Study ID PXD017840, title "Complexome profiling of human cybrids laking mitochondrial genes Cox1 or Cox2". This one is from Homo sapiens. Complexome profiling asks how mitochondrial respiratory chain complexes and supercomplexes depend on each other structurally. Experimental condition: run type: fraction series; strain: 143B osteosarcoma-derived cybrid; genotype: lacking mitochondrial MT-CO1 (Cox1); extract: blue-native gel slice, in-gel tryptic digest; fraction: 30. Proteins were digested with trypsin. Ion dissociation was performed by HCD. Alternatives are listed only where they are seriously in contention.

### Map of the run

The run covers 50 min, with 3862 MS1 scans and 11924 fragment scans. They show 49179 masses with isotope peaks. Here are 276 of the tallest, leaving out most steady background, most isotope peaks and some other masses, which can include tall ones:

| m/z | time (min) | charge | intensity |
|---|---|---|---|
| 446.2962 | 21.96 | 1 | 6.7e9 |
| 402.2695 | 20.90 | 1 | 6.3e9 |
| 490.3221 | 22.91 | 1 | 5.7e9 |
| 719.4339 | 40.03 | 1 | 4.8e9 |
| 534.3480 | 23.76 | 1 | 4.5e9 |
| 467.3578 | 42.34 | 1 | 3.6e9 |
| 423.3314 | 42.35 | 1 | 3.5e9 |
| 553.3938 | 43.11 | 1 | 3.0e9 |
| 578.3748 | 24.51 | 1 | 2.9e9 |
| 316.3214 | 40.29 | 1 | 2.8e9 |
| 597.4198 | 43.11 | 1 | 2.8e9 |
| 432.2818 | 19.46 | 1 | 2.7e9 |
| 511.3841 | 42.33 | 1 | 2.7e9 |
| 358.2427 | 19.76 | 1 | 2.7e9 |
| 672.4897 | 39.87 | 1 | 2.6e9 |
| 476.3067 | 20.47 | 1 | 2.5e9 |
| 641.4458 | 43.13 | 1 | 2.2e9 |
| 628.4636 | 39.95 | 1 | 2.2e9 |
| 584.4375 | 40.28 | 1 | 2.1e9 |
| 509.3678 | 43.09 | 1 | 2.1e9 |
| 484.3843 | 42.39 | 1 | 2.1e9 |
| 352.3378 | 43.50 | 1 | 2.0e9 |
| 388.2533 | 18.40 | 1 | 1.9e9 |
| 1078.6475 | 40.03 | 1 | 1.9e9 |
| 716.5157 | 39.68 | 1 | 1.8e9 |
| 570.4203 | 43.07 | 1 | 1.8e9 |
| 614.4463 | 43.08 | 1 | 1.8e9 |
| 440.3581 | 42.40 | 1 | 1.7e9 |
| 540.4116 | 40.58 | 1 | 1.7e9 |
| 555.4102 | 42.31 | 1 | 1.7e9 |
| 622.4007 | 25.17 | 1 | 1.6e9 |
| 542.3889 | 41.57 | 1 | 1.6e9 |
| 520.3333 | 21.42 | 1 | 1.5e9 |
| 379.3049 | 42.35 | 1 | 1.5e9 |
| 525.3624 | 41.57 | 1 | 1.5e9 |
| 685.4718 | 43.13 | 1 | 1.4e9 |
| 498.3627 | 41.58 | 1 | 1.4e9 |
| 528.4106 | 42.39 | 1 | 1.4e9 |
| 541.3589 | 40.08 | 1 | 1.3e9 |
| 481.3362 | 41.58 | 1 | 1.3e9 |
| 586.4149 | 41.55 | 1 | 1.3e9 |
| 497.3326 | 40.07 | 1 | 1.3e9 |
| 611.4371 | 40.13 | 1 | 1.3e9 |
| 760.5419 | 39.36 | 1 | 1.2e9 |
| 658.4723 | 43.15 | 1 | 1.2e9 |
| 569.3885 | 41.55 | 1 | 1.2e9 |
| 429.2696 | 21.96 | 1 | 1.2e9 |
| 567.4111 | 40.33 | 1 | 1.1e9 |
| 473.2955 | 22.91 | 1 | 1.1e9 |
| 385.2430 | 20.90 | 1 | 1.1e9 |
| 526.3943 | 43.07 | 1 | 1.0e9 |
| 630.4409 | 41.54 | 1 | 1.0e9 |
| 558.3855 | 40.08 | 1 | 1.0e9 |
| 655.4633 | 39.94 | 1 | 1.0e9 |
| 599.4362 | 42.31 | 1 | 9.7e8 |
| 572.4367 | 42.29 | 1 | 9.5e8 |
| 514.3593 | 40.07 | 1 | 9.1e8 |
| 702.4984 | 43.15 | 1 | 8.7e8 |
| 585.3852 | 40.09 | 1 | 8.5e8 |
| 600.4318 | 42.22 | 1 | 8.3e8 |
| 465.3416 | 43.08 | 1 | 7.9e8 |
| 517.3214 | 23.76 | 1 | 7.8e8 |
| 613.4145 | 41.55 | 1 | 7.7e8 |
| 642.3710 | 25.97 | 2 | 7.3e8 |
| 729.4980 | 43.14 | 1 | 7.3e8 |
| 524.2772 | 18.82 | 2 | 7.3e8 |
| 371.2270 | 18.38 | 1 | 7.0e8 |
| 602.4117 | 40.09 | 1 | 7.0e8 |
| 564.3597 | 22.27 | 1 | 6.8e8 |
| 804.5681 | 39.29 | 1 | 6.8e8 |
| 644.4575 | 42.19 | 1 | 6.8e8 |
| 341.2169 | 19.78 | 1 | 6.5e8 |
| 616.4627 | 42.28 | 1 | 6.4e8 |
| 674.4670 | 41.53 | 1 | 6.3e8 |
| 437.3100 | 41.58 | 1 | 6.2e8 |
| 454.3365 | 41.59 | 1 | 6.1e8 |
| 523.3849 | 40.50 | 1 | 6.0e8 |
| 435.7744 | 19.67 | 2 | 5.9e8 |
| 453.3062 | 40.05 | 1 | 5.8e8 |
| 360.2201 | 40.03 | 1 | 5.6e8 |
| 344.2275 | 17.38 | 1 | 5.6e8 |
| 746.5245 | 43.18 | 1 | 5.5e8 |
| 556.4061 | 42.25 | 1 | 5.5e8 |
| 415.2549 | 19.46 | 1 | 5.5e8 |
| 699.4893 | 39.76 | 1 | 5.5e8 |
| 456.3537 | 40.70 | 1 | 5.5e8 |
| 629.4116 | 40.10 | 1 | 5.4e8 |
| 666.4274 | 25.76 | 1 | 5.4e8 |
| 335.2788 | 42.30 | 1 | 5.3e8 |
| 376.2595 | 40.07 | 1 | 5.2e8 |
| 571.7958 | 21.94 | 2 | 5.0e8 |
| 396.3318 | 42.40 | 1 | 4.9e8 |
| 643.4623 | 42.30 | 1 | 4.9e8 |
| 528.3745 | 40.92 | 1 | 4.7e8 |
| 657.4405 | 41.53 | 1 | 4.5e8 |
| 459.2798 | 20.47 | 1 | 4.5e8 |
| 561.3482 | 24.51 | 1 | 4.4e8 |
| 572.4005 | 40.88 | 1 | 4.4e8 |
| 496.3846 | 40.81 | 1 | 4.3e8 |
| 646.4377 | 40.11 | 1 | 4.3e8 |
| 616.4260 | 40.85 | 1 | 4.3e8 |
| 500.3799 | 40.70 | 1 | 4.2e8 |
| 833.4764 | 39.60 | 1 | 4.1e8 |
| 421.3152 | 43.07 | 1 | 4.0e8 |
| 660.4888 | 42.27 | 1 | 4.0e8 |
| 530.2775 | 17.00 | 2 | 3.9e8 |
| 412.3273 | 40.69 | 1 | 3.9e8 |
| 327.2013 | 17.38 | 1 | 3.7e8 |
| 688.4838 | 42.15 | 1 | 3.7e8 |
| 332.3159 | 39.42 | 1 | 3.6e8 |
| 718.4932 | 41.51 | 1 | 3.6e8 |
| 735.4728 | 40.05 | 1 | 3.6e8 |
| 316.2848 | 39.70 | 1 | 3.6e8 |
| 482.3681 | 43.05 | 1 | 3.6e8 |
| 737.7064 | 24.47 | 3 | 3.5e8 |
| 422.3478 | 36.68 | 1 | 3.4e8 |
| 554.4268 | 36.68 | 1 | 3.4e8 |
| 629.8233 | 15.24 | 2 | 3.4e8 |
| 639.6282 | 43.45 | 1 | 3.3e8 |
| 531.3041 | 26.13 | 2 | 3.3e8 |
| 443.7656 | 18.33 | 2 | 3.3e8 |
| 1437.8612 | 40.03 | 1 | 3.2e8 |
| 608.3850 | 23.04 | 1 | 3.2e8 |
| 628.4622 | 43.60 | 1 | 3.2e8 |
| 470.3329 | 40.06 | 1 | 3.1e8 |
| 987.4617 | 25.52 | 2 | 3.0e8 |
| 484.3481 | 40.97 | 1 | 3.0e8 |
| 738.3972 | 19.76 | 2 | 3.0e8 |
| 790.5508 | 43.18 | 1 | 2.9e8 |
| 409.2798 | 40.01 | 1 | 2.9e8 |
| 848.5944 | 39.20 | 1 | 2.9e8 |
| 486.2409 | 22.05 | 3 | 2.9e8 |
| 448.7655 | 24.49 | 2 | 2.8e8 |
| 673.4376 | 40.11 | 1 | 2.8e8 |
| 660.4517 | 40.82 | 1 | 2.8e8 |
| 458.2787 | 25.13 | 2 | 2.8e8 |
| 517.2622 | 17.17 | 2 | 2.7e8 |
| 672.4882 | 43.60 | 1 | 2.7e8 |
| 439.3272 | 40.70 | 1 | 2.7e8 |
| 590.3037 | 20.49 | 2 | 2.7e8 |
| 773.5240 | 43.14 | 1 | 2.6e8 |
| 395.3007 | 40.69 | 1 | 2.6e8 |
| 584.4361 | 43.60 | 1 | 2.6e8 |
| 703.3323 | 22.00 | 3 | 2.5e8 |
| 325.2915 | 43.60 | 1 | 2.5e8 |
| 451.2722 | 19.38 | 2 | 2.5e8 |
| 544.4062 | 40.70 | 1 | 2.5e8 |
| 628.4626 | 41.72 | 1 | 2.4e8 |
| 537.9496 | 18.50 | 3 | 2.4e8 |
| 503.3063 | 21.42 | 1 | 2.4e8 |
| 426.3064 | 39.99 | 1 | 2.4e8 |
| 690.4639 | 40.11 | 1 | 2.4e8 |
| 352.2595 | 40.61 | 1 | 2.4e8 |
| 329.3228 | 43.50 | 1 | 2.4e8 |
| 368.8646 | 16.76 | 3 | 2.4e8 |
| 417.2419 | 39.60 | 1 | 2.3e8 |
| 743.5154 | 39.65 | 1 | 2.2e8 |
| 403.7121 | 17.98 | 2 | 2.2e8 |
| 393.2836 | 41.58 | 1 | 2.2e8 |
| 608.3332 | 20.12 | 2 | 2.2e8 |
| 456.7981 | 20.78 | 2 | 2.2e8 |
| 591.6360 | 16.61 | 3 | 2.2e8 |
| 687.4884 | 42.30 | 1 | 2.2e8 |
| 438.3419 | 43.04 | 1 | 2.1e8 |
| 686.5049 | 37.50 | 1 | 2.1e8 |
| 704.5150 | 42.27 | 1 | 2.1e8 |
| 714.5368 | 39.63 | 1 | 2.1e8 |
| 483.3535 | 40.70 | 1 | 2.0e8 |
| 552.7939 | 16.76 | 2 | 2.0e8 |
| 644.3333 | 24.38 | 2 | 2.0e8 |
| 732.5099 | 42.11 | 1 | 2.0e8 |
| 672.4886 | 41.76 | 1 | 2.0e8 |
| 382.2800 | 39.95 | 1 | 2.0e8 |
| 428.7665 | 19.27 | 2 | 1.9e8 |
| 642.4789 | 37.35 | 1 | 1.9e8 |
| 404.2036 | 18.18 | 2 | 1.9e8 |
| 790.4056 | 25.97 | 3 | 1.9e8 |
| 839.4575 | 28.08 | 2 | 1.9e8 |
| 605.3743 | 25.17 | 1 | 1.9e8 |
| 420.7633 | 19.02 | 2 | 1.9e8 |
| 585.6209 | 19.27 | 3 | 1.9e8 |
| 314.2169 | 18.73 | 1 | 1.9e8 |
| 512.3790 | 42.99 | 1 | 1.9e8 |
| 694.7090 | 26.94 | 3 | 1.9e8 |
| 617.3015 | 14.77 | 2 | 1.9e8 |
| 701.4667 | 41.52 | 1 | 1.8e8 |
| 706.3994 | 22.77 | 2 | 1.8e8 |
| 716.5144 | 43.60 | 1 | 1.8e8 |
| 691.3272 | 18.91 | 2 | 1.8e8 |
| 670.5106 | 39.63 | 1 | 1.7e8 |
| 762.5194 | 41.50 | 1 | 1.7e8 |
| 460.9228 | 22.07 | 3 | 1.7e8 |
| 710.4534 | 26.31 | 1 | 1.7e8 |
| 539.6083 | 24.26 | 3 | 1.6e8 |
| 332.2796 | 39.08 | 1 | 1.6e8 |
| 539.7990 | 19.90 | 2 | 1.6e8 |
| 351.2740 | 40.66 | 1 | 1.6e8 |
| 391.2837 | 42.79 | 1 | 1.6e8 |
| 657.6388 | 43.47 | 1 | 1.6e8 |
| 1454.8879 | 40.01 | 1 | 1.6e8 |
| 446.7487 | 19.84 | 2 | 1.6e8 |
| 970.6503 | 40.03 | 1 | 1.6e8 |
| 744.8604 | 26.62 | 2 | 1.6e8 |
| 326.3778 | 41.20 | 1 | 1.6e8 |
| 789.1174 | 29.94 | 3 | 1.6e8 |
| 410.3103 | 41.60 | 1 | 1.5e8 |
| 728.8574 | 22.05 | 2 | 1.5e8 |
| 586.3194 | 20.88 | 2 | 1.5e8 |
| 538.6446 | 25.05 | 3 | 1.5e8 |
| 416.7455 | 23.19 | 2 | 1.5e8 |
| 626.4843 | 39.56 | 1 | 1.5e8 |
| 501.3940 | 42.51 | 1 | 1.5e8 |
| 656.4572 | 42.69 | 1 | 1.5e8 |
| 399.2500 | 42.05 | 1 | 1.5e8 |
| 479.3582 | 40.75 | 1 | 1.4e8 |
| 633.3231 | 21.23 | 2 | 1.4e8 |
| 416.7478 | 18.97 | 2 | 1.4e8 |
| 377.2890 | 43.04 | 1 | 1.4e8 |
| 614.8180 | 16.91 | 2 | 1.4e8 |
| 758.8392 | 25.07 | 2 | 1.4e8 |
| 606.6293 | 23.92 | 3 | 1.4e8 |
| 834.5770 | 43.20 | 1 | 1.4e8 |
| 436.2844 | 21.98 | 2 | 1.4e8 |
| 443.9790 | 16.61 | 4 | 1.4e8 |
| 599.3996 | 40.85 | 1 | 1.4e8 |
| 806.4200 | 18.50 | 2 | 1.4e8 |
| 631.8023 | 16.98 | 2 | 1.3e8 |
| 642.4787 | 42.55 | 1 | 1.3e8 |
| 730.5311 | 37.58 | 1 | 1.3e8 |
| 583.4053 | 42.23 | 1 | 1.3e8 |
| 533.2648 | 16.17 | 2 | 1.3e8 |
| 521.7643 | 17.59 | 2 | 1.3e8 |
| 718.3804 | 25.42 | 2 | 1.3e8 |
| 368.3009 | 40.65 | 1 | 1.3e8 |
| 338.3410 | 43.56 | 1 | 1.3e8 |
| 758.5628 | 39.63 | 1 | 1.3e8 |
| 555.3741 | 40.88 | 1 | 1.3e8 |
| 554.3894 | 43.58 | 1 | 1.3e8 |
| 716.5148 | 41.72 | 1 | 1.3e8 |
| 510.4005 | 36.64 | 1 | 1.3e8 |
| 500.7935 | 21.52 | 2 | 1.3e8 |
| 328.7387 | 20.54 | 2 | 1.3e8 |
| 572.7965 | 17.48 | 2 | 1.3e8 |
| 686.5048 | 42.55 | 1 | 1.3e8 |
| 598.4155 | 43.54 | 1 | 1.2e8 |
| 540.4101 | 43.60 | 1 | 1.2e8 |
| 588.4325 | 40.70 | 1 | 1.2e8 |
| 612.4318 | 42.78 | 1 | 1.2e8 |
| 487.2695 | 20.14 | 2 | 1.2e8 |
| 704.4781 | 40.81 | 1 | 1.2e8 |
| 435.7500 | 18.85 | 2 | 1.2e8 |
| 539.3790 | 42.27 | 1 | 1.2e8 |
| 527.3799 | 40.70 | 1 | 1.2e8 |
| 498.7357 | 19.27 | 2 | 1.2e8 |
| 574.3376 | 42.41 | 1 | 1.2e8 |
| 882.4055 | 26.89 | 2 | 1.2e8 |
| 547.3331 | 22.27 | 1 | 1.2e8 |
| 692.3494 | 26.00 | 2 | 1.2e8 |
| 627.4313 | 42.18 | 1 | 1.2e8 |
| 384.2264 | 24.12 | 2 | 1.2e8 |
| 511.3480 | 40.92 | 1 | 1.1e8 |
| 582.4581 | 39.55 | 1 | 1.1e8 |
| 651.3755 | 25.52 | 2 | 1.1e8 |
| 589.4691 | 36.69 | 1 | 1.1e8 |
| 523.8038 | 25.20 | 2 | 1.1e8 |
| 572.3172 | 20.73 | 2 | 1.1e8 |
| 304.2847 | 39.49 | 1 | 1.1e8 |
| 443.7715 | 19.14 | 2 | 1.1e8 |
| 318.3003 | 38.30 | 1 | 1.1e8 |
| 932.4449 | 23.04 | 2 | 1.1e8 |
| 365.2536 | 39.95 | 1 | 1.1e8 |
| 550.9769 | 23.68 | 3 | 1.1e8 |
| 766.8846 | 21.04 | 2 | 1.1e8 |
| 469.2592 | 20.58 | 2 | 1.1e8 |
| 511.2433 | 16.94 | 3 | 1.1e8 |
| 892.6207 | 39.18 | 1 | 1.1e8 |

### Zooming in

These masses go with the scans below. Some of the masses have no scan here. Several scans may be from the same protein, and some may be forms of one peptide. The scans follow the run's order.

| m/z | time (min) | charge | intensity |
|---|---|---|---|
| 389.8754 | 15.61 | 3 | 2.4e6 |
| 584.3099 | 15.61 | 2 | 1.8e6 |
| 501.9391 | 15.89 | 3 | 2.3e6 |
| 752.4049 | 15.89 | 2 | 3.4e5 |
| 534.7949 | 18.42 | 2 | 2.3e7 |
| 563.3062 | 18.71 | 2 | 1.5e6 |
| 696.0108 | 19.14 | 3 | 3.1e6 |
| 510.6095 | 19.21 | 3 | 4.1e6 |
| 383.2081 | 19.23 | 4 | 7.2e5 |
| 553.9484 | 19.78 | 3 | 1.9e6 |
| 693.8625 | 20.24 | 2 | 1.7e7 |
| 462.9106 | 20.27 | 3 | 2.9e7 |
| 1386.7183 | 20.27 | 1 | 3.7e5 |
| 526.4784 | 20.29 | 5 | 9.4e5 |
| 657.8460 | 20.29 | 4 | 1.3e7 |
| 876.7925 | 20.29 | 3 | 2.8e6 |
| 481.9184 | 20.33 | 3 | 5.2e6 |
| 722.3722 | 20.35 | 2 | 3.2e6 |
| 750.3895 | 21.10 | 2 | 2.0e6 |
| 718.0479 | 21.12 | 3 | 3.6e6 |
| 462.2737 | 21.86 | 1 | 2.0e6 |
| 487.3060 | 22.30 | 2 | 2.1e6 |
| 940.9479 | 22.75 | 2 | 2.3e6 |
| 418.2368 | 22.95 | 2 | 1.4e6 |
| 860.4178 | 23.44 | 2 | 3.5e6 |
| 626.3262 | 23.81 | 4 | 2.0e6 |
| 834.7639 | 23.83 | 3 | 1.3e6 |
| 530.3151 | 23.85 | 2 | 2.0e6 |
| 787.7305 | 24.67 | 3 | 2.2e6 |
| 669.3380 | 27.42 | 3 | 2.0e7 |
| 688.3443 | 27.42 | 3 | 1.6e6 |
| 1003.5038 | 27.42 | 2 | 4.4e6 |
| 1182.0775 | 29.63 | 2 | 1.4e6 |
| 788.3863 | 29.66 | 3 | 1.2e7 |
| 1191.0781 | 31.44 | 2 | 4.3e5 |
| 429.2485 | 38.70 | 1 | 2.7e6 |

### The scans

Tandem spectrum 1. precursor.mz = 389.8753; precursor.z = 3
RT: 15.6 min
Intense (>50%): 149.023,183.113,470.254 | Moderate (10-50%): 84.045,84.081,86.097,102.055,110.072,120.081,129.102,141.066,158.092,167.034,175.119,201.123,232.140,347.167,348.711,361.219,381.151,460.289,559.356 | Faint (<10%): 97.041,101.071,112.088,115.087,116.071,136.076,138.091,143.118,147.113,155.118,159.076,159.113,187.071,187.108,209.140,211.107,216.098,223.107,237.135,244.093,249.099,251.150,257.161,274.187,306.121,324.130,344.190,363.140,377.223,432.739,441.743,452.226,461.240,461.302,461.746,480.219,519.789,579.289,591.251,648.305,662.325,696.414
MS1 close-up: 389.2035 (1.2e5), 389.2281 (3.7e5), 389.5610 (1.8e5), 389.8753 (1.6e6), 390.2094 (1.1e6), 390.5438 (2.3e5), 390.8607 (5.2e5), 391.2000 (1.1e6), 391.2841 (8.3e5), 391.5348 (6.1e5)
Peak identities: 175.12 [y1] | 274.19 [y2] | 361.22 [y3] | 460.29 [y4] | 559.36 [y5] | 696.41 [y6] | 348.71 [y6++] | 441.74 [y7++] | 470.25 [y8++] | 519.79 [y9++] | 158.09 [y1-NH3] | 257.16 [y2-NH3] | 344.19 [y3-NH3] | 432.74 [y7-H2O++] | 211.11 [b2-H2O] | 591.25 [b5-H2O] | 102.06 [a1] | 201.12 [a2] | 159.11 [int. VS-CO] | 187.11 [int. VS] | 209.14 [int. HV-CO] | 216.10 [int. GE[Carbamidomethyl]-CO] | 237.14 [int. HV] | 244.09 [int. GE[Carbamidomethyl]] | 306.12 [int. E[Carbamidomethyl]H-H2O] | 324.13 [int. E[Carbamidomethyl]H] | 363.14 [int. GE[Carbamidomethyl]H-H2O] | 381.15 [int. GE[Carbamidomethyl]H] | 480.22 [int. VGE[Carbamidomethyl]H] | 84.05 [Imm-E-H2O] | 110.07 [Imm-H] | 112.09 [Imm-R-NH3]
Peptide candidates: {"EVGE[Carbamidomethyl]HVVSVR": 0.65, "EVGEH[Carbamidomethyl]VVSVR": 0.10, "something unlisted": 0.25}
Protein: Filamin-C (FLNC, Q14315), if the peptide is right

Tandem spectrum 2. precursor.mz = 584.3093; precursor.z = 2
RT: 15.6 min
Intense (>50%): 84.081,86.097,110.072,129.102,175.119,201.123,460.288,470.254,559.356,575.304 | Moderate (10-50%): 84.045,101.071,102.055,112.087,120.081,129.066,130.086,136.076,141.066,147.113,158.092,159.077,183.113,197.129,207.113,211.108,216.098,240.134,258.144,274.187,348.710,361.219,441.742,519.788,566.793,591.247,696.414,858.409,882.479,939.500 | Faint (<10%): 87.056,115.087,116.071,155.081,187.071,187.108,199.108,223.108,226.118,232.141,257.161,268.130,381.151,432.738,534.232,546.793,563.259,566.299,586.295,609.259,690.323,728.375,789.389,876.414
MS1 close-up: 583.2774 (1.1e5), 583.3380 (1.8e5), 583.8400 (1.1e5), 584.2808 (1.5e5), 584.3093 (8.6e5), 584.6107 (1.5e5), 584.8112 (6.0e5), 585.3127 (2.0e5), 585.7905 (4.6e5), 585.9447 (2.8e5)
Peak identities: 175.12 [y1] | 274.19 [y2] | 361.22 [y3] | 460.29 [y4] | 559.36 [y5] | 696.41 [y6] | 348.71 [y6++] | 882.48 [y7] | 441.74 [y7++] | 939.50 [y8] | 470.25 [y8++] | 519.79 [y9++] | 609.26 [b5] | 158.09 [y1-NH3] | 257.16 [y2-NH3] | 432.74 [y7-H2O++] | 211.11 [b2-H2O] | 268.13 [b3-H2O] | 591.25 [b5-H2O] | 690.32 [b6-H2O] | 789.39 [b7-H2O] | 876.41 [b8-H2O] | 102.06 [a1] | 201.12 [a2] | 258.14 [a3] | 575.30 [precursor-H2O++] | 187.11 [int. VS] | 381.15 [int. GE[Carbamidomethyl]H] | 84.05 [Imm-E-H2O] | 110.07 [Imm-H] | 112.09 [Imm-R-NH3]
Peptide candidates: {"EVGE[Carbamidomethyl]HVVSVR": 0.75, "something unlisted": 0.25}
Protein: Filamin-C (FLNC, Q14315), if the peptide is right

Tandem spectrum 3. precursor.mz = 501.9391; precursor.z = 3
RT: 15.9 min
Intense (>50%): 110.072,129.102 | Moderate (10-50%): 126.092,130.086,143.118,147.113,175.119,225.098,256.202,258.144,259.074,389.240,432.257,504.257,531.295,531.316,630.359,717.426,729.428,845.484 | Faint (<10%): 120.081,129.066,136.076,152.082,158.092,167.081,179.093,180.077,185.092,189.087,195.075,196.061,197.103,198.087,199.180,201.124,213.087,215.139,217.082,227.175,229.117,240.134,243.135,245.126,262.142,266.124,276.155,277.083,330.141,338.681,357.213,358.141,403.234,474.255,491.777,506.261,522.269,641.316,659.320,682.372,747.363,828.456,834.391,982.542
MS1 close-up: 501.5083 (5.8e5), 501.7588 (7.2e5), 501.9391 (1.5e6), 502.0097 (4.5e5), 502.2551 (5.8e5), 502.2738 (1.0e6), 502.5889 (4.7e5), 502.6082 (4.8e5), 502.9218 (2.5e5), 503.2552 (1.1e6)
Peak identities: 175.12 [y1] | 432.26 [y4] | 717.43 [y7] | 845.48 [y8] | 982.54 [y9] | 491.78 [y9++] | 225.10 [b2] | 522.27 [b5] | 659.32 [b6] | 158.09 [y1-NH3] | 245.13 [y2-NH3] | 828.46 [y8-NH3] | 504.26 [b5-H2O] | 641.32 [b6-H2O] | 197.10 [a2] | 240.13 [int. AVS-H2O] | 258.14 [int. AVS] | 357.21 [int. SVVA] | 110.07 [Imm-H]
Peptide candidates: {"HSPSIHQSVVAVSR": 0.99}
Protein: Glycogen debranching enzyme (AGL, P35573)

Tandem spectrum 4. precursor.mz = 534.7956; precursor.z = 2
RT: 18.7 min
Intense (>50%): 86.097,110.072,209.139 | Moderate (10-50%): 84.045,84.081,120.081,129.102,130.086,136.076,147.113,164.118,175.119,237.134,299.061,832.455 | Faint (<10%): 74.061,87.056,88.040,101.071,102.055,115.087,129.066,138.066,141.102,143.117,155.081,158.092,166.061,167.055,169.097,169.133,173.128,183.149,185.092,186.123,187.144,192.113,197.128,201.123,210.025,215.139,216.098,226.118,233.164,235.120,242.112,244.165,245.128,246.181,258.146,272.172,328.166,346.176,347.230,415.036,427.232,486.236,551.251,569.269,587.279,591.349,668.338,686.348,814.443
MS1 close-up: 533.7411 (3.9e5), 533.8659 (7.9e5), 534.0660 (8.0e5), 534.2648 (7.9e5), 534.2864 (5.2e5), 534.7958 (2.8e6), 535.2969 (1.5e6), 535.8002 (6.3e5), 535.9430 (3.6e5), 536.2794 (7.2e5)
Peak identities: 147.11 [y1] | 246.18 [y2] | 347.23 [y3] | 591.35 [y5] | 832.46 [y8] | 237.13 [b2] | 129.10 [y1-H2O] | 130.09 [y1-NH3] | 814.44 [y8-H2O] | 209.14 [a2] | 155.08 [int. PG] | 169.13 [int. VP-CO] | 173.13 [int. TV-CO] | 185.09 [int. SP] | 197.13 [int. VP] | 201.12 [int. TV] | 242.11 [int. PGS] | 245.13 [int. PF] | 328.17 [int. PFT-H2O] | 346.18 [int. PFT] | 486.24 [int. PGSPF] | 587.28 [int. PGSPFT] | 74.06 [Imm-T] | 84.08 [Imm-K-NH3] | 110.07 [Imm-H] | 120.08 [Imm-F]
Peptide candidates: {"HVPGSPFTVK": 0.99}
Protein: Filamin-C (FLNC, Q14315) (or a close relative)

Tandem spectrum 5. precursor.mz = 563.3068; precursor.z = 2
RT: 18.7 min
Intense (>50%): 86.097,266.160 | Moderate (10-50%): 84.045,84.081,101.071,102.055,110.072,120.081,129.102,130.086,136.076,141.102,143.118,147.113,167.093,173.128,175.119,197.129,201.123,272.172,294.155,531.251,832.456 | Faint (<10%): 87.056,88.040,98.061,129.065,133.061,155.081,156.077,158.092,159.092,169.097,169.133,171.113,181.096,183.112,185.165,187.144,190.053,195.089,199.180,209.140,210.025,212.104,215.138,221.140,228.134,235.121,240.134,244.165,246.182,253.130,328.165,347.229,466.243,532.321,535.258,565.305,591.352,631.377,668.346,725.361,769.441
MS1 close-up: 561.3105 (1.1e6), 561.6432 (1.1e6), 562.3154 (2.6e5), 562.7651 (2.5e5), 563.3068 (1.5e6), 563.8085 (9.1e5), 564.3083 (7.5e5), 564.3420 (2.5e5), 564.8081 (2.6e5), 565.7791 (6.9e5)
Compared with scan 4, the neutral mass is about 57.02 Da heavier. Shared peaks include scan 4's y1, y2, y3, y5 and y8. Moved by the same mass: scan 4's b2 to 294.16.
Peak identities: 147.11 [y1] | 246.18 [y2] | 347.23 [y3] | 591.35 [y5] | 832.46 [y8] | 195.09 [b1] | 294.16 [b2] | 535.26 [b5] | 129.10 [y1-H2O] | 130.09 [y1-NH3] | 167.09 [a1] | 266.16 [a2] | 84.08 [Imm-K-NH3] | 110.07 [Imm-H] | 120.08 [Imm-F]
Peptide candidates: {"[Carbamidomethyl]-HVPGSPFTVK": 0.55, "H[Carbamidomethyl]VPGSPFTVK": 0.30}
Protein: Filamin-C (FLNC, Q14315) (or a close relative)

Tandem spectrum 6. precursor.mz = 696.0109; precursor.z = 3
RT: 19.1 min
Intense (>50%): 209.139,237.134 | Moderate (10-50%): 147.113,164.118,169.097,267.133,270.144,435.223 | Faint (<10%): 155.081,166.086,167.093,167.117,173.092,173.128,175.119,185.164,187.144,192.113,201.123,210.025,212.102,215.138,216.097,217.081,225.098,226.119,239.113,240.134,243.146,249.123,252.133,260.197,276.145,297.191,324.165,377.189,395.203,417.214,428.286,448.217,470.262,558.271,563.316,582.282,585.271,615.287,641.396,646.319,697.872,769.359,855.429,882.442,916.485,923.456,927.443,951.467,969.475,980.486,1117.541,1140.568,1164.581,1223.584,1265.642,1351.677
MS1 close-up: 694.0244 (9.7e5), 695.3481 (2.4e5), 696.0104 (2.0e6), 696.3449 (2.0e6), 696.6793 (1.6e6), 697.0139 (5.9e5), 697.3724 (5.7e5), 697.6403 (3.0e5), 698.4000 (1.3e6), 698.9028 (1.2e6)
Peak identities: 166.09 [y1] | 267.13 [y2] | 435.22 [y4] | 563.32 [y5] | 923.46 [y8] | 980.49 [y9] | 1117.54 [y10] | 237.13 [b2] | 324.17 [b3] | 395.20 [b4] | 558.27 [b5] | 615.29 [b6] | 769.36 [b8] | 882.44 [b9] | 969.48 [b10] | 582.28 [b12++] | 249.12 [y2-H2O] | 417.21 [y4-H2O] | 916.49 [y9-CH4SO] | 1140.57 [y11-CH4SO] | 377.19 [b4-H2O] | 951.47 [b10-H2O] | 209.14 [a2] | 155.08 [int. GP] | 169.10 [int. PA] | 173.09 [int. AT] | 173.13 [int. LS-CO] | 201.12 [int. LS] | 212.10 [int. GPG] | 225.10 [int. SH] | 243.15 [int. NK] | 252.13 [int. PAT-H2O] | 270.14 [int. PAT] | 297.19 [int. KPA]
Peptide candidates: {"HVSAYGPGLSHGM[Oxidation]VNKPATF": 0.99}
Protein: Filamin-C (FLNC, Q14315)

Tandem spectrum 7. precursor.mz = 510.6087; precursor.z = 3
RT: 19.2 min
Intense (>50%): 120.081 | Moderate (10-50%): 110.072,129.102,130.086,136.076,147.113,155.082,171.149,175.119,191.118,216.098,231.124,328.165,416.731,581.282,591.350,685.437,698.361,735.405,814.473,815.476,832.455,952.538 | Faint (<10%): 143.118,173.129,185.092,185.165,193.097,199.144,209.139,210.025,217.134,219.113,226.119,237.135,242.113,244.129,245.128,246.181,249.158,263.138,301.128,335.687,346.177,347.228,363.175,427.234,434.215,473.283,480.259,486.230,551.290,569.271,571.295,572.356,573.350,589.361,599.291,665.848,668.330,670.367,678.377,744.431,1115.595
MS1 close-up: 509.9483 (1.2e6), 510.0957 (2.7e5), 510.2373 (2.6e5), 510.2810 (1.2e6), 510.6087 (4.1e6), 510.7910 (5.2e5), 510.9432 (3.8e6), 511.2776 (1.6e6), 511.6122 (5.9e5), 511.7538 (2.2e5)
Against scan 4, the neutral mass is about 461.23 Da heavier. Recurring here: that scan's y1, y2, y3, y5 and y8. Shifted by that mass: that scan's b2 to 698.36 (b6 here).
Peak identities: 147.11 [y1] | 246.18 [y2] | 347.23 [y3] | 591.35 [y5] | 678.38 [y6] | 735.41 [y7] | 832.46 [y8] | 416.73 [y8++] | 219.11 [b2] | 599.29 [b5] | 698.36 [b6] | 129.10 [y1-H2O] | 130.09 [y1-NH3] | 581.28 [b5-H2O] | 191.12 [a2] | 571.30 [a5] | 670.37 [a6] | 155.08 [int. PG] | 185.09 [int. SP] | 209.14 [int. HV-CO] | 217.13 [int. PF-CO] | 237.14 [int. HV] | 242.11 [int. PGS] | 244.13 [int. DK] | 245.13 [int. PF] | 328.17 [int. PFT-H2O] | 346.18 [int. PFT] | 480.26 [int. DKHV] | 110.07 [Imm-H] | 120.08 [Imm-F]
Peptide candidates: {"FADKHVPGSPFTVK": 0.99}
Protein: Filamin-C (FLNC, Q14315)

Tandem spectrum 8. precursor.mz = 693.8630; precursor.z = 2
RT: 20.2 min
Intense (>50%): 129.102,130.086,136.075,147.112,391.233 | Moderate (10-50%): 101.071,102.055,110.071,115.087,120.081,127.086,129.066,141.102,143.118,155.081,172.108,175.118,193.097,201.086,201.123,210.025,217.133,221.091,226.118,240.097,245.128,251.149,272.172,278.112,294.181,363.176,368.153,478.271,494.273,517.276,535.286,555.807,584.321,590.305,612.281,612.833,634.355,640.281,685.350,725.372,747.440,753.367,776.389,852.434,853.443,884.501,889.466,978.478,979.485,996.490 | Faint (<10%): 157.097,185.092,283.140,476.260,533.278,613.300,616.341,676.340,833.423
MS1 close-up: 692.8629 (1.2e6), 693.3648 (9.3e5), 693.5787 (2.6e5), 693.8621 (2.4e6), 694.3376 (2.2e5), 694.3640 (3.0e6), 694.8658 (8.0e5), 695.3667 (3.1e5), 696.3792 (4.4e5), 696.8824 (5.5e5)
Peak identities: 147.11 [y1] | 294.18 [y2] | 391.23 [y3] | 478.27 [y4] | 535.29 [y5] | 634.36 [y6] | 747.44 [y7] | 884.50 [y8] | 221.09 [b2] | 278.11 [b3] | 640.28 [b6] | 753.37 [b7] | 852.43 [b8] | 996.49 [b10] | 129.10 [y1-H2O] | 130.09 [y1-NH3] | 517.28 [y5-H2O] | 616.34 [y6-H2O] | 978.48 [b10-H2O] | 193.10 [a2] | 725.37 [a7] | 685.35 [precursor-NH3++] | 127.09 [int. GP-CO] | 155.08 [int. GP] | 157.10 [int. VG] | 185.09 [int. SP] | 217.13 [int. PF-CO] | 226.12 [int. PQ] | 245.13 [int. PF] | 251.15 [int. HI] | 283.14 [int. GPQ] | 363.18 [int. PQH] | 476.26 [int. PQHI] | 101.07 [Imm-Q] | 110.07 [Imm-H] | 120.08 [Imm-F] | 136.08 [Imm-Y] | 853.44 [b8 iso1] | 979.49 [b10-H2O iso1]
Peptide candidates: {"YGGPQHIVGSPFK": 0.99}
Protein: Filamin-C (FLNC, Q14315)

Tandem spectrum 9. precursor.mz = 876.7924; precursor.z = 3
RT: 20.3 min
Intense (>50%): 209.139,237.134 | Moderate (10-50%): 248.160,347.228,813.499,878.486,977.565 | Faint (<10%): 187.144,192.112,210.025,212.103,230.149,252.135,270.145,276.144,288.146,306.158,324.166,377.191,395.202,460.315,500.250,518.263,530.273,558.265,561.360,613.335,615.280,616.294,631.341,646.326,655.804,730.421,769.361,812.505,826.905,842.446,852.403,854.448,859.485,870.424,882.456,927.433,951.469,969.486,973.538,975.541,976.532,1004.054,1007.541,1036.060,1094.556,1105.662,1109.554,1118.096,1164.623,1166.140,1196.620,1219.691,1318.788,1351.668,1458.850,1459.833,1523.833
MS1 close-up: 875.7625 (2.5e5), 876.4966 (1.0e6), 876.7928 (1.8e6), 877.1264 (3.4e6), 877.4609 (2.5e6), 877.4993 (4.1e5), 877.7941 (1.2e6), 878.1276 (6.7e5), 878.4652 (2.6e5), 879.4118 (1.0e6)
Relative to scan 6, the neutral mass is about 542.34 Da heavier. The peaks in common include that scan's b2, b3, b4, b5, b6, b8, b9 and b10. Moved by the same mass: that scan's y4 to 977.57 (y9 here), y5 to 1105.66 (y10 here).
Peak identities: 248.16 [y2] | 347.23 [y3] | 460.32 [y4] | 561.36 [y5] | 977.57 [y9] | 1105.66 [y10] | 1219.69 [y11] | 1318.79 [y12] | 1007.54 [y19++] | 1036.06 [y20++] | 1196.62 [y23++] | 237.13 [b2] | 324.17 [b3] | 395.20 [b4] | 558.27 [b5] | 615.28 [b6] | 769.36 [b8] | 882.46 [b9] | 969.49 [b10] | 655.80 [b13++] | 230.15 [y2-H2O] | 975.54 [y19-CH4SO++] | 1004.05 [y20-CH4SO++] | 1164.62 [y23-CH4SO++] | 306.16 [b3-H2O] | 377.19 [b4-H2O] | 951.47 [b10-H2O] | 209.14 [a2] | 530.27 [a5] | 854.45 [a9] | 212.10 [int. GPG] | 252.14 [int. PAT-H2O] | 270.15 [int. PAT] | 518.26 [int. PATFT] | 631.34 [int. PATFTI]
Peptide candidates: {"HVSAYGPGLSHGM[Oxidation]VNKPATFTIVTK": 0.99}
Protein: Filamin-C (FLNC, Q14315)

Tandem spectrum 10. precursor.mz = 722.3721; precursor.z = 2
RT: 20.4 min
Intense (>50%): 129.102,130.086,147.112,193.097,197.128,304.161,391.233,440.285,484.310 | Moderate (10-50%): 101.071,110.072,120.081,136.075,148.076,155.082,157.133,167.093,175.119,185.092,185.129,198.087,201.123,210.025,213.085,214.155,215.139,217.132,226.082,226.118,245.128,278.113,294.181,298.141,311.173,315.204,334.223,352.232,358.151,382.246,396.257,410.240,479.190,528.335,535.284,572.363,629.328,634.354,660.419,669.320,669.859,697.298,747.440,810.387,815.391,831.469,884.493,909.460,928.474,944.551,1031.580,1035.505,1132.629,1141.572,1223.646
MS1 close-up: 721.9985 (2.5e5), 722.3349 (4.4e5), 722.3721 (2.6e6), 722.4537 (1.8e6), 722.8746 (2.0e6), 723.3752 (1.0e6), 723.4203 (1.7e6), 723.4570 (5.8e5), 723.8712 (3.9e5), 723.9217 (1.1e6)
Compared with scan 8, the neutral mass is about 57.02 Da heavier. Recurring here: scan 8's y1, y2, y3, y5, y6, y7 and y8. Shifted by that mass: that scan's b2 to 278.11, b6 to 697.30, b7 to 810.39, b8 to 909.46.
Peak identities: 147.11 [y1] | 294.18 [y2] | 391.23 [y3] | 535.28 [y5] | 634.35 [y6] | 747.44 [y7] | 884.49 [y8] | 1223.65 [y12] | 278.11 [b2] | 697.30 [b6] | 810.39 [b7] | 909.46 [b8] | 129.10 [y1-H2O] | 130.09 [y1-NH3] | 1035.51 [b10-H2O] | 193.10 [a1] | 101.07 [Imm-Q] | 110.07 [Imm-H] | 120.08 [Imm-F] | 136.08 [Imm-Y]
Peptide candidates: {"[Carbamidomethyl]-YGGPQHIVGSPFK": 0.70, "something unlisted": 0.30}
Protein: Filamin-C (FLNC, Q14315), if the peptide is right

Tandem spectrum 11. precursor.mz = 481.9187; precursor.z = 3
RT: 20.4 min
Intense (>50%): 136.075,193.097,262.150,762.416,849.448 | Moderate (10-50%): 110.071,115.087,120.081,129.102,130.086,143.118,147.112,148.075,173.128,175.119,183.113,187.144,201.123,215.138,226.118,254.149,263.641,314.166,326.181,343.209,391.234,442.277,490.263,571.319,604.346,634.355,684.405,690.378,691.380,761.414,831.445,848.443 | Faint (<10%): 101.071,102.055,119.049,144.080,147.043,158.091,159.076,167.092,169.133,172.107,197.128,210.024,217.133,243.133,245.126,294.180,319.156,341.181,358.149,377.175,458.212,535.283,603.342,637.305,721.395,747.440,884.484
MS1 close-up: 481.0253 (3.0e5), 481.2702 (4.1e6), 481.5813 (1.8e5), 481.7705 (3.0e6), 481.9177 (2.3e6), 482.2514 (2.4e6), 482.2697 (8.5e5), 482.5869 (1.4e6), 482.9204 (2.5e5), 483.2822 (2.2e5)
Relative to scan 8, this peptide measures about 57.02 Da heavier. The peaks in common include that scan's y1, y2, y3, y5, y6, y7 and y8.
Peak identities: 147.11 [y1] | 294.18 [y2] | 391.23 [y3] | 535.28 [y5] | 634.36 [y6] | 747.44 [y7] | 884.48 [y8] | 129.10 [y1-H2O] | 130.09 [y1-NH3] | 193.10 [a1] | 341.18 [int. VGSP] | 101.07 [Imm-Q] | 110.07 [Imm-H] | 120.08 [Imm-F] | 136.08 [Imm-Y]
Peptide candidates: {"[Carbamidomethyl]-YGGPQHIVGSPFK": 0.60, "YGGPQH[Carbamidomethyl]IVGSPFK": 0.10, "something unlisted": 0.30}
Protein: Filamin-C (FLNC, Q14315), if the peptide is right

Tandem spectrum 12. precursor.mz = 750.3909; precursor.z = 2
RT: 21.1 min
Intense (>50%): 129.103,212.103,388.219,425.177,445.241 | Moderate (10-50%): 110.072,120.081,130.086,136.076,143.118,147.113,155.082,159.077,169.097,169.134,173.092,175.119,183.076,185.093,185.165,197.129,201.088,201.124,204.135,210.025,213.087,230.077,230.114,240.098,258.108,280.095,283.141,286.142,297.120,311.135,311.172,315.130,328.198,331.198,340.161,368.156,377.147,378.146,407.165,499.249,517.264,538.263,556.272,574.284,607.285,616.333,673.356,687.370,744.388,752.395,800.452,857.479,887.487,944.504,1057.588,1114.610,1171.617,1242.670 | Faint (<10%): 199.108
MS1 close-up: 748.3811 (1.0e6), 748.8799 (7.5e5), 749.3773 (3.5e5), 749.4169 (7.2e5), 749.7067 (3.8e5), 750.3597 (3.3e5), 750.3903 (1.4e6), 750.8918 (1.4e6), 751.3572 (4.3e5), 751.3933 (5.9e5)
Peak identities: no assignments
Peptide candidates: unassigned

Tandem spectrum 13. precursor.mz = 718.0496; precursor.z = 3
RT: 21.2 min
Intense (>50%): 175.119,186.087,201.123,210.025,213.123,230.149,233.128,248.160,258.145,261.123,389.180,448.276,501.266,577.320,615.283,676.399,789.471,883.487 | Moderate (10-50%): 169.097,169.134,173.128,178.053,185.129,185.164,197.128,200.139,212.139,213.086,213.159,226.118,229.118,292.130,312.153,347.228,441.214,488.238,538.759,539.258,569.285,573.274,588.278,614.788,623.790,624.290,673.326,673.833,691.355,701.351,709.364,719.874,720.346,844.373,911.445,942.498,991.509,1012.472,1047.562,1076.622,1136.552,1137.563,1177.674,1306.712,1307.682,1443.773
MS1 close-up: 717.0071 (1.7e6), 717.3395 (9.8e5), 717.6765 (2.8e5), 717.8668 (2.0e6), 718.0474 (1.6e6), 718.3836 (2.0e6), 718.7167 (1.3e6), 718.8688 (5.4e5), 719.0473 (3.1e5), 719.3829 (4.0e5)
Peak identities: 248.16 [y2] | 347.23 [y3] | 448.28 [y4] | 577.32 [y5] | 789.47 [y7] | 1076.62 [y10] | 1177.67 [y11] | 1306.71 [y12] | 1443.77 [y13] | 991.51 [y19++] | 258.15 [b2] | 709.36 [b7] | 488.24 [b9++] | 538.76 [b10++] | 691.36 [b7-H2O] | 573.27 [b11-H2O++] | 623.79 [b12-H2O++] | 673.33 [b13-H2O++] | 230.15 [a2] | 539.26 [b10++ iso1] | 624.29 [b12-H2O++ iso1] | 673.83 [b13-H2O++ iso1]
Peptide candidates: {"[Carbamidomethyl]-LSGGHSLHETSTVLVETVTK": 0.50, "LSGGH[Carbamidomethyl]SLHETSTVLVETVTK": 0.15, "something unlisted": 0.35}
Protein: Filamin-C (FLNC, Q14315), if the peptide is right

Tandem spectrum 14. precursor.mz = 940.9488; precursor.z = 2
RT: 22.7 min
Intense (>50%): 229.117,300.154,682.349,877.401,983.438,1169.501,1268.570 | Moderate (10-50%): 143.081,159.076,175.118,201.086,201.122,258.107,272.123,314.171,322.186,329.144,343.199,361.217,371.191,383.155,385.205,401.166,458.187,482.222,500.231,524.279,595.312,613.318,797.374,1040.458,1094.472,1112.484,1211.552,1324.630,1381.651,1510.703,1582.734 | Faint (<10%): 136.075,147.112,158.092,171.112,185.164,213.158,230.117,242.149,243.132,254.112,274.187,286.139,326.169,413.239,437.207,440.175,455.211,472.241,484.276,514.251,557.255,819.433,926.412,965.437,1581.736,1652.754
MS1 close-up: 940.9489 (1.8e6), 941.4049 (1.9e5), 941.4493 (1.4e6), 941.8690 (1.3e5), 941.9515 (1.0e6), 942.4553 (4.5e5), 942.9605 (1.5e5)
Peak identities: 175.12 [y1] | 274.19 [y2] | 361.22 [y3] | 524.28 [y4] | 595.31 [y5] | 682.35 [y6] | 797.37 [y7] | 926.41 [y8] | 983.44 [y9] | 1169.50 [y10] | 1268.57 [y11] | 1381.65 [y12] | 1510.70 [y13] | 1581.74 [y14] | 1652.75 [y15] | 229.12 [b2] | 300.15 [b3] | 371.19 [b4] | 500.23 [b5] | 613.32 [b6] | 158.09 [y1-NH3] | 965.44 [y9-H2O] | 482.22 [b5-H2O] | 201.12 [a2] | 472.24 [a5] | 143.08 [int. AA] | 159.08 [int. SA] | 185.16 [int. IV-CO] | 201.09 [int. EA] | 213.16 [int. IV] | 243.13 [int. EI] | 254.11 [int. EAA-H2O] | 272.12 [int. EAA] | 286.14 [int. VE[Carbamidomethyl]] | 314.17 [int. AEI] | 385.21 [int. AAEI] | 401.17 [int. EAAE] | 413.24 [int. AEIV] | 136.08 [Imm-Y] | 1582.73 [y14 iso1]
Peptide candidates: {"VEAAEIVE[Carbamidomethyl]GEDSAYSVR": 0.65, "VEAAEIVEGE[Carbamidomethyl]DSAYSVR": 0.05, "something unlisted": 0.30}
Protein: Filamin-C (FLNC, Q14315), if the peptide is right

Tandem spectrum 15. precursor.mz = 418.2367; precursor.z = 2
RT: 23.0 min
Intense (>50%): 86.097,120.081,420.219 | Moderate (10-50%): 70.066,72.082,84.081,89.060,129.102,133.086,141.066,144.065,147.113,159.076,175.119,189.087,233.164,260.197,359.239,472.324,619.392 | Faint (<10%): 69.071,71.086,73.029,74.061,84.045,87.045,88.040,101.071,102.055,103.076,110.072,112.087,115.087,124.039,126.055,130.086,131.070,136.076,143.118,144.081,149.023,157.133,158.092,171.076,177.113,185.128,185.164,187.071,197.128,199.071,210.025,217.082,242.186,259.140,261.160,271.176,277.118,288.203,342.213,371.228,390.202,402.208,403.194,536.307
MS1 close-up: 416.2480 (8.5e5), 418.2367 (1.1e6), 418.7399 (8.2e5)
Peak identities: 175.12 [y1] | 288.20 [y2] | 359.24 [y3] | 472.32 [y4] | 619.39 [y5] | 217.08 [b2] | 158.09 [y1-NH3] | 271.18 [y2-NH3] | 342.21 [y3-NH3] | 199.07 [b2-H2O] | 88.04 [a1] | 189.09 [a2] | 157.13 [int. IA-CO] | 185.13 [int. IA] | 233.16 [int. FI-CO] | 261.16 [int. FI] | 74.06 [Imm-T] | 86.10 [Imm-L/I] | 112.09 [Imm-R-NH3] | 120.08 [Imm-F]
Peptide candidates: {"DTFIALR": 0.90}
Protein: Glycogen debranching enzyme (AGL, P35573)

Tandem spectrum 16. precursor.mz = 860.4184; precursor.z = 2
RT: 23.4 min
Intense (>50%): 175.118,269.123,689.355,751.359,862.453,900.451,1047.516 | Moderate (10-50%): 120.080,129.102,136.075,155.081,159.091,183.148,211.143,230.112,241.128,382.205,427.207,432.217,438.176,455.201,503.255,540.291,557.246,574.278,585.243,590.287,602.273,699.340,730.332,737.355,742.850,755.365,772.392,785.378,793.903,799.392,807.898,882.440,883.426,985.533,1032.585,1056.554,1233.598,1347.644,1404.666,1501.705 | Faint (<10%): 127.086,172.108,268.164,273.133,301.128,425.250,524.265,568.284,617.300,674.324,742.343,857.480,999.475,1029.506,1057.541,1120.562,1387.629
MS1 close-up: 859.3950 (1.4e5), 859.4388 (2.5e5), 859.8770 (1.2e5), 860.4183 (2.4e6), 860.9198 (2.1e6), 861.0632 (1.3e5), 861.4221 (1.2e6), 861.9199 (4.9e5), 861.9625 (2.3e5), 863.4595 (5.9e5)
Peak identities: no assignments
Peptide candidates: no peptide assigned

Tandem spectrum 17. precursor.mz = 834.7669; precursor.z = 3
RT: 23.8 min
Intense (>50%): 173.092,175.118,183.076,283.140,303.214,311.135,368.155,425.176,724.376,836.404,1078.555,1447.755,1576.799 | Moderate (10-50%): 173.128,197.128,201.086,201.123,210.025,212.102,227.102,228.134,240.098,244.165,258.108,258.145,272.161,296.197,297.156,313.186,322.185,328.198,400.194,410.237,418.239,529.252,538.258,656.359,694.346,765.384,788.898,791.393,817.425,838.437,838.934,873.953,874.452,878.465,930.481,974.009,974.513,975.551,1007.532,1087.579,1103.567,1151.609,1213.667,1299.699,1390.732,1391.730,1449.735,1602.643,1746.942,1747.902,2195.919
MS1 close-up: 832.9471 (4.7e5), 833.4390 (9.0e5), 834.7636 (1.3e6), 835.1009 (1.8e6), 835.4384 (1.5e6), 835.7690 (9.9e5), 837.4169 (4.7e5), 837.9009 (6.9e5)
Peak identities: 303.21 [y2] | 418.24 [y3] | 694.35 [y5] | 765.38 [y6] | 878.47 [y7] | 1007.53 [y8] | 1078.56 [y9] | 1390.73 [y12] | 1447.76 [y13] | 724.38 [y13++] | 1576.80 [y14] | 788.90 [y14++] | 838.44 [y15++] | 873.95 [y16++] | 930.48 [y17++] | 974.01 [y18++] | 1087.58 [y21++] | 1151.61 [y23++] | 201.09 [b2] | 258.11 [b3] | 183.08 [b2-H2O] | 240.10 [b3-H2O] | 311.14 [b4-H2O] | 368.16 [b5-H2O] | 425.18 [b6-H2O] | 538.26 [b7-H2O] | 173.09 [a2] | 173.13 [int. LS-CO] | 201.12 [int. LS] | 228.13 [int. GGL] | 258.15 [int. GLS] | 272.16 [int. SIA] | 313.19 [int. PSK] | 838.93 [y15++ iso1] | 874.45 [y16++ iso1] | 974.51 [y18++ iso1] | 1391.73 [y12 iso1]
Peptide candidates: {"EAGAGGLSIAVEGPSKAEIAFEDRK": 0.99}
Protein: Filamin-C (FLNC, Q14315)

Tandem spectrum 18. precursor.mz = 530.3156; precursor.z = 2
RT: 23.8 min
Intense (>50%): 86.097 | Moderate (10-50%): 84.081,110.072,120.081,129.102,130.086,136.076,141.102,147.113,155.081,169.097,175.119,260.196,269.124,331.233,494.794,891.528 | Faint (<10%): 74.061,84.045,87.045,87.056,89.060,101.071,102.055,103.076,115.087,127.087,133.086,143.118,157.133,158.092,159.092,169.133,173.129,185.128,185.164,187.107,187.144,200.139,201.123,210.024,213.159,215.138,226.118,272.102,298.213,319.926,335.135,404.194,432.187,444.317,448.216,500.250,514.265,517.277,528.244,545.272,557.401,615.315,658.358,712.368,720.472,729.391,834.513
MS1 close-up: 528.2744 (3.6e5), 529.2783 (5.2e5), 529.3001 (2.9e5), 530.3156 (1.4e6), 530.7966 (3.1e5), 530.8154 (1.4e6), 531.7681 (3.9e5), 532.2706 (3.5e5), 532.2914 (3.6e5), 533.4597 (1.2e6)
Peak identities: 147.11 [y1] | 260.20 [y2] | 331.23 [y3] | 444.32 [y4] | 557.40 [y5] | 720.47 [y6] | 834.51 [y7] | 891.53 [y8] | 494.79 [y9++] | 169.10 [b2] | 226.12 [b3] | 729.39 [b7] | 129.10 [y1-H2O] | 130.09 [y1-NH3] | 712.37 [b7-NH3] | 141.10 [a2] | 127.09 [int. PG-CO] | 155.08 [int. PG] | 157.13 [int. IA-CO] | 185.13 [int. IA] | 269.12 [int. PGN] | 298.21 [int. LIA] | 335.14 [int. GNY] | 432.19 [int. PGNY] | 448.22 [int. GNYL] | 545.27 [int. PGNYL] | 658.36 [int. PGNYLI] | 84.08 [Imm-K-NH3] | 86.10 [Imm-L/I] | 87.06 [Imm-N] | 136.08 [Imm-Y]
Peptide candidates: {"APGNYLIAIK": 0.99}
Protein: Filamin-C (FLNC, Q14315)

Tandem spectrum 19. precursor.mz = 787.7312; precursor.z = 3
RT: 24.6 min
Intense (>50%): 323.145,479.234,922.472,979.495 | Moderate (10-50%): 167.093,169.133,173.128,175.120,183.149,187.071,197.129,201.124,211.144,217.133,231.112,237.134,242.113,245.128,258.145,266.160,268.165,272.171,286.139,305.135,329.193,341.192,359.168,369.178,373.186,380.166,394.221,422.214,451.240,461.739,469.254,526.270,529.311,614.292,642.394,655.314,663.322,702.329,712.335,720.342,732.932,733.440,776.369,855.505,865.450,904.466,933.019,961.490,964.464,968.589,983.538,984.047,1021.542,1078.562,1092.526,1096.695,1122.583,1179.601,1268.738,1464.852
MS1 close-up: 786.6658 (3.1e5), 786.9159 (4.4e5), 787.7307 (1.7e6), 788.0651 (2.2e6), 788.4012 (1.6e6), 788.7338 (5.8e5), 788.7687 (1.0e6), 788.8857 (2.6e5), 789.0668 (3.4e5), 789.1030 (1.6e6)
Peak identities: 341.19 [y2] | 469.25 [y4] | 526.27 [y5] | 655.31 [y6] | 712.34 [y7] | 922.47 [y9] | 461.74 [y9++] | 979.50 [y10] | 1078.56 [y11] | 1179.60 [y12] | 323.15 [b3] | 422.21 [b4] | 663.32 [b7] | 394.22 [y3-H2O] | 451.24 [y4-H2O] | 904.47 [y9-H2O] | 961.49 [y10-H2O] | 305.14 [b3-H2O] | 242.11 [int. PGS] | 258.15 [int. TVG] | 268.17 [int. GPL] | 373.19 [int. PFQ] | 380.17 [int. GGAH[Carbamidomethyl]] | 614.29 [int. PGSPFQ]
Peptide candidates: {"GQHVPGSPFQFTVGPLGEGGAH[Carbamidomethyl]K": 0.25, "GQH[Carbamidomethyl]VPGSPFQFTVGPLGEGGAHK": 0.15, "[Carbamidomethyl]-GQHVPGSPFQFTVGPLGEGGAHK": 0.10, "something unlisted": 0.50}
Protein: Filamin-C (FLNC, Q14315) (or a close relative), if the peptide is right

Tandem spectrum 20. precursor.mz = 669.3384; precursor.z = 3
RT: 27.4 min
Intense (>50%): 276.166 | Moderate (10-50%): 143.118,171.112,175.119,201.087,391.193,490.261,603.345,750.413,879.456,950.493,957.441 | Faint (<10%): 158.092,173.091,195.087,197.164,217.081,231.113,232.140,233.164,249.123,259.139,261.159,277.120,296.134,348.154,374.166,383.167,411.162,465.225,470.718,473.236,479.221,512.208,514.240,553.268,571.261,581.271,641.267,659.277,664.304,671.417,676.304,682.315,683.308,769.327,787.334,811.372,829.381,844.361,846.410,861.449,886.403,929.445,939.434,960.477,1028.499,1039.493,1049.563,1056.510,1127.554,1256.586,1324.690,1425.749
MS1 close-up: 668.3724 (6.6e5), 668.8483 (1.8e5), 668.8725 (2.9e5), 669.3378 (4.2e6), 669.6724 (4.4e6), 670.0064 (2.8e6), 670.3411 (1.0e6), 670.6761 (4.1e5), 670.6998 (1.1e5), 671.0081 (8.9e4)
Peak identities: 175.12 [y1] | 276.17 [y2] | 391.19 [y3] | 490.26 [y4] | 603.35 [y5] | 750.41 [y6] | 879.46 [y7] | 950.49 [y8] | 1049.56 [y9] | 1324.69 [y11] | 171.11 [b2] | 581.27 [b6] | 682.32 [b7] | 829.38 [b8] | 957.44 [b9] | 479.22 [b9++] | 1056.51 [b10] | 1127.55 [b11] | 1256.59 [b12] | 158.09 [y1-NH3] | 259.14 [y2-NH3] | 374.17 [y3-NH3] | 473.24 [y4-NH3] | 861.45 [y7-H2O] | 664.30 [b7-H2O] | 811.37 [b8-H2O] | 939.43 [b9-H2O] | 143.12 [a2] | 553.27 [a6] | 929.45 [a9] | 173.09 [int. AE-CO] | 195.09 [int. GH] | 201.09 [int. AE] | 217.08 [int. SE] | 231.11 [int. TF-H2O] | 233.16 [int. FI-CO] | 249.12 [int. TF] | 261.16 [int. FI] | 277.12 [int. EF] | 296.13 [int. GHT] | 348.15 [int. AEF] | 411.16 [int. SEGH] | 514.24 [int. HTFQ]
Peptide candidates: {"GLSEGHTFQVAEFIVDTR": 0.99}
Protein: Filamin-C (FLNC, Q14315)

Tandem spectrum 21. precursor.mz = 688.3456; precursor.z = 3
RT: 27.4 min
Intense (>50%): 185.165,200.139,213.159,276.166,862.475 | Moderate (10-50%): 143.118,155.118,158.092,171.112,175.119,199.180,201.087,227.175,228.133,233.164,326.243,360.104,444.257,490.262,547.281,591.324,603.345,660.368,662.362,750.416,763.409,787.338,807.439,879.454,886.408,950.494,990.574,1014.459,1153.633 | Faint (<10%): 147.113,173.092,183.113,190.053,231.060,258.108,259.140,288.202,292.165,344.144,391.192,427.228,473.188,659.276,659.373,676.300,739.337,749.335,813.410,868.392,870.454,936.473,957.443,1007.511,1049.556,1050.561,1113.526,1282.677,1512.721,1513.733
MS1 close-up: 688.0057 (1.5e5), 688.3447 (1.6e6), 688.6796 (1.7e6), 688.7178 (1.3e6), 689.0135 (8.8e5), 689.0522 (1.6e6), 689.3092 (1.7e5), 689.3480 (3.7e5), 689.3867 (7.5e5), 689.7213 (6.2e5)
Against scan 20, the neutral mass is about 57.02 Da heavier. Shared peaks include that scan's y2, y3, y4, y5, y6, y7, y8 and y9. Shifted by that mass: that scan's b2 to 228.13, b7 to 739.34, b8 to 886.41, b9 to 1014.46, b10 to 1113.53.
Peak identities: 175.12 [y1] | 276.17 [y2] | 391.19 [y3] | 490.26 [y4] | 603.35 [y5] | 750.42 [y6] | 879.45 [y7] | 950.49 [y8] | 1049.56 [y9] | 228.13 [b2] | 739.34 [b7] | 886.41 [b8] | 1014.46 [b9] | 1113.53 [b10] | 158.09 [y1-NH3] | 259.14 [y2-NH3] | 868.39 [b8-H2O] | 200.14 [a2] | 1050.56 [y9 iso1]
Peptide candidates: {"[Carbamidomethyl]-GLSEGHTFQVAEFIVDTR": 0.60, "GLSEGH[Carbamidomethyl]TFQVAEFIVDTR": 0.10, "GLSE[Carbamidomethyl]GHTFQVAEFIVDTR": 0.05, "something unlisted": 0.25}
Protein: Filamin-C (FLNC, Q14315), if the peptide is right

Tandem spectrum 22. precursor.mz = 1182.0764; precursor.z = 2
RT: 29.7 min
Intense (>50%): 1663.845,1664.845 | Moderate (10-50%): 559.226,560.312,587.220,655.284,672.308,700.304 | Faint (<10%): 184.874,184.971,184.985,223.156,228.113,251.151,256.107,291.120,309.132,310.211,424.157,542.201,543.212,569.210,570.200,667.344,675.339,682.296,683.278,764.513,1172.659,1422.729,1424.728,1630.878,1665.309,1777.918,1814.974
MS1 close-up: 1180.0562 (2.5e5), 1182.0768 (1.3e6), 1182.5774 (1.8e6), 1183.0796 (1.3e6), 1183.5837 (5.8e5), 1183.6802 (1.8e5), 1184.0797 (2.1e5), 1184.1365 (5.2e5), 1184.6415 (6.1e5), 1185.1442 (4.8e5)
Peak identities: 560.31 [y5] | 675.34 [y6] | 1422.73 [y12] | 1663.85 [y15] | 587.22 [b5] | 700.30 [b6] | 569.21 [b5-H2O] | 682.30 [b6-H2O] | 683.28 [b6-NH3] | 559.23 [a5] | 672.31 [a6] | 223.16 [int. HI-CO] | 251.15 [int. HI] | 309.13 [int. GNH] | 424.16 [int. DGNH] | 1664.85 [y15 iso1]
Peptide candidates: {"YDGNHIPGSPLQFYVDAINSR": 0.90}
Protein: Filamin-C (FLNC, Q14315)

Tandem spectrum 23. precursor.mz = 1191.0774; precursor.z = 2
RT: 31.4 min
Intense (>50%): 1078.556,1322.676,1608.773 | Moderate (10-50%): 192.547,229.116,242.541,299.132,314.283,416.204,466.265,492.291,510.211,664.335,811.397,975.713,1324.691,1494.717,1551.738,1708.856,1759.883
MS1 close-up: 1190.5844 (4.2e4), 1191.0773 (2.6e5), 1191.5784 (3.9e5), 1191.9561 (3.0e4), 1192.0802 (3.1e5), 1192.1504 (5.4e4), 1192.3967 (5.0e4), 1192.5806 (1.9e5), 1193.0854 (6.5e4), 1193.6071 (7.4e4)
Peak identities: 492.29 [y4] | 664.34 [y6] | 811.40 [y7] | 1078.56 [y10] | 1322.68 [y12] | 1494.72 [y13] | 1551.74 [y14] | 1608.77 [y15] | 229.12 [b2]
Peptide candidates: {"VEESTQVGGD[Carbamidomethyl]PFPAVFGDFLGR": 0.35, "something unlisted": 0.65}
Protein: Filamin-C (FLNC, Q14315), if the peptide is right

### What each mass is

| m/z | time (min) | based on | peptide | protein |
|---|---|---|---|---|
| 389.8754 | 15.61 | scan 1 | EVGE[Carbamidomethyl]HVVSVR (uncertain) | FLNC, if the peptide is right |
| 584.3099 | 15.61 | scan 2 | EVGE[Carbamidomethyl]HVVSVR (uncertain) | FLNC, if the peptide is right |
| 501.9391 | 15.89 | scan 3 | HSPSIHQSVVAVSR | AGL |
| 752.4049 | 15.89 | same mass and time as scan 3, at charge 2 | HSPSIHQSVVAVSR | AGL |
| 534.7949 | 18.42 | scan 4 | HVPGSPFTVK | FLNC (or a close relative) |
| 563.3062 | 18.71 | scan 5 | [Carbamidomethyl]-HVPGSPFTVK (site uncertain) | FLNC (or a close relative) |
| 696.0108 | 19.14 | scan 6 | HVSAYGPGLSHGM[Oxidation]VNKPATF | FLNC |
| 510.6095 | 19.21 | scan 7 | FADKHVPGSPFTVK | FLNC |
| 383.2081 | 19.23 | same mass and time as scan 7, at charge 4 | FADKHVPGSPFTVK | FLNC |
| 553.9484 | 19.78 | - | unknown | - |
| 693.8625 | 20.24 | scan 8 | YGGPQHIVGSPFK | FLNC |
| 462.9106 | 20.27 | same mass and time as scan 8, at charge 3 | YGGPQHIVGSPFK | FLNC |
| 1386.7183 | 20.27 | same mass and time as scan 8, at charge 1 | YGGPQHIVGSPFK | FLNC |
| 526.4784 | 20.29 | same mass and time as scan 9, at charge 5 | HVSAYGPGLSHGM[Oxidation]VNKPATFTIVTK | FLNC |
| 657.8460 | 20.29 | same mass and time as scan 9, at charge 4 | HVSAYGPGLSHGM[Oxidation]VNKPATFTIVTK | FLNC |
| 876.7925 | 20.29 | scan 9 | HVSAYGPGLSHGM[Oxidation]VNKPATFTIVTK | FLNC |
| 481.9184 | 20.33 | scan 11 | [Carbamidomethyl]-YGGPQHIVGSPFK (uncertain) | FLNC, if the peptide is right |
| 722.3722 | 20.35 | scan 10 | [Carbamidomethyl]-YGGPQHIVGSPFK (uncertain) | FLNC, if the peptide is right |
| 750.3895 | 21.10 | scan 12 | unknown | - |
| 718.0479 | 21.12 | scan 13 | [Carbamidomethyl]-LSGGHSLHETSTVLVETVTK (uncertain) | FLNC, if the peptide is right |
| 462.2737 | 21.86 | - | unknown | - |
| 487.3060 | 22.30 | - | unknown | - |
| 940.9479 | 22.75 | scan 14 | VEAAEIVE[Carbamidomethyl]GEDSAYSVR (uncertain) | FLNC, if the peptide is right |
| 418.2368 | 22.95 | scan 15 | DTFIALR | AGL |
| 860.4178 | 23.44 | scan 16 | unknown | - |
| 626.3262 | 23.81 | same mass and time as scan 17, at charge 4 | EAGAGGLSIAVEGPSKAEIAFEDRK | FLNC |
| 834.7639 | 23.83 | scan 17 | EAGAGGLSIAVEGPSKAEIAFEDRK | FLNC |
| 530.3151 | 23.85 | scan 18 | APGNYLIAIK | FLNC |
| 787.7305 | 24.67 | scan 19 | GQHVPGSPFQFTVGPLGEGGAH[Carbamidomethyl]K (only a guess) | FLNC (or a close relative), if the peptide is right |
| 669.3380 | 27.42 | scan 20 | GLSEGHTFQVAEFIVDTR | FLNC |
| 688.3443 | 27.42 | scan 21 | [Carbamidomethyl]-GLSEGHTFQVAEFIVDTR (uncertain) | FLNC, if the peptide is right |
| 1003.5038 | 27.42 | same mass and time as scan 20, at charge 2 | GLSEGHTFQVAEFIVDTR | FLNC |
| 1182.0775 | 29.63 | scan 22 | YDGNHIPGSPLQFYVDAINSR | FLNC |
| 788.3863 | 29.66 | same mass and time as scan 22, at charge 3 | YDGNHIPGSPLQFYVDAINSR | FLNC |
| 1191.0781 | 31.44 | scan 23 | VEESTQVGGD[Carbamidomethyl]PFPAVFGDFLGR (only a guess) | FLNC, if the peptide is right |
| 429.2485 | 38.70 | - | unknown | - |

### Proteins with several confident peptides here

- Scans 3 and 15: 2 peptides of Glycogen debranching enzyme (AGL, P35573). These scans cover residues 735-748 and 1102-1108 of its 1532 residues.
- Scans 4, 5, 6, 7, 8, 9, 17, 18, 20 and 22: 9 peptides of Filamin-C (FLNC, Q14315). These scans cover residues 1840-1885, 2050-2067, 2114-2127, 2341-2365 and 2567-2589 of its 2725 residues. 1 of the peptides could also come from a close relative. Scans 1, 2, 10, 11, 13, 14, 19, 21 and 23 may belong here too.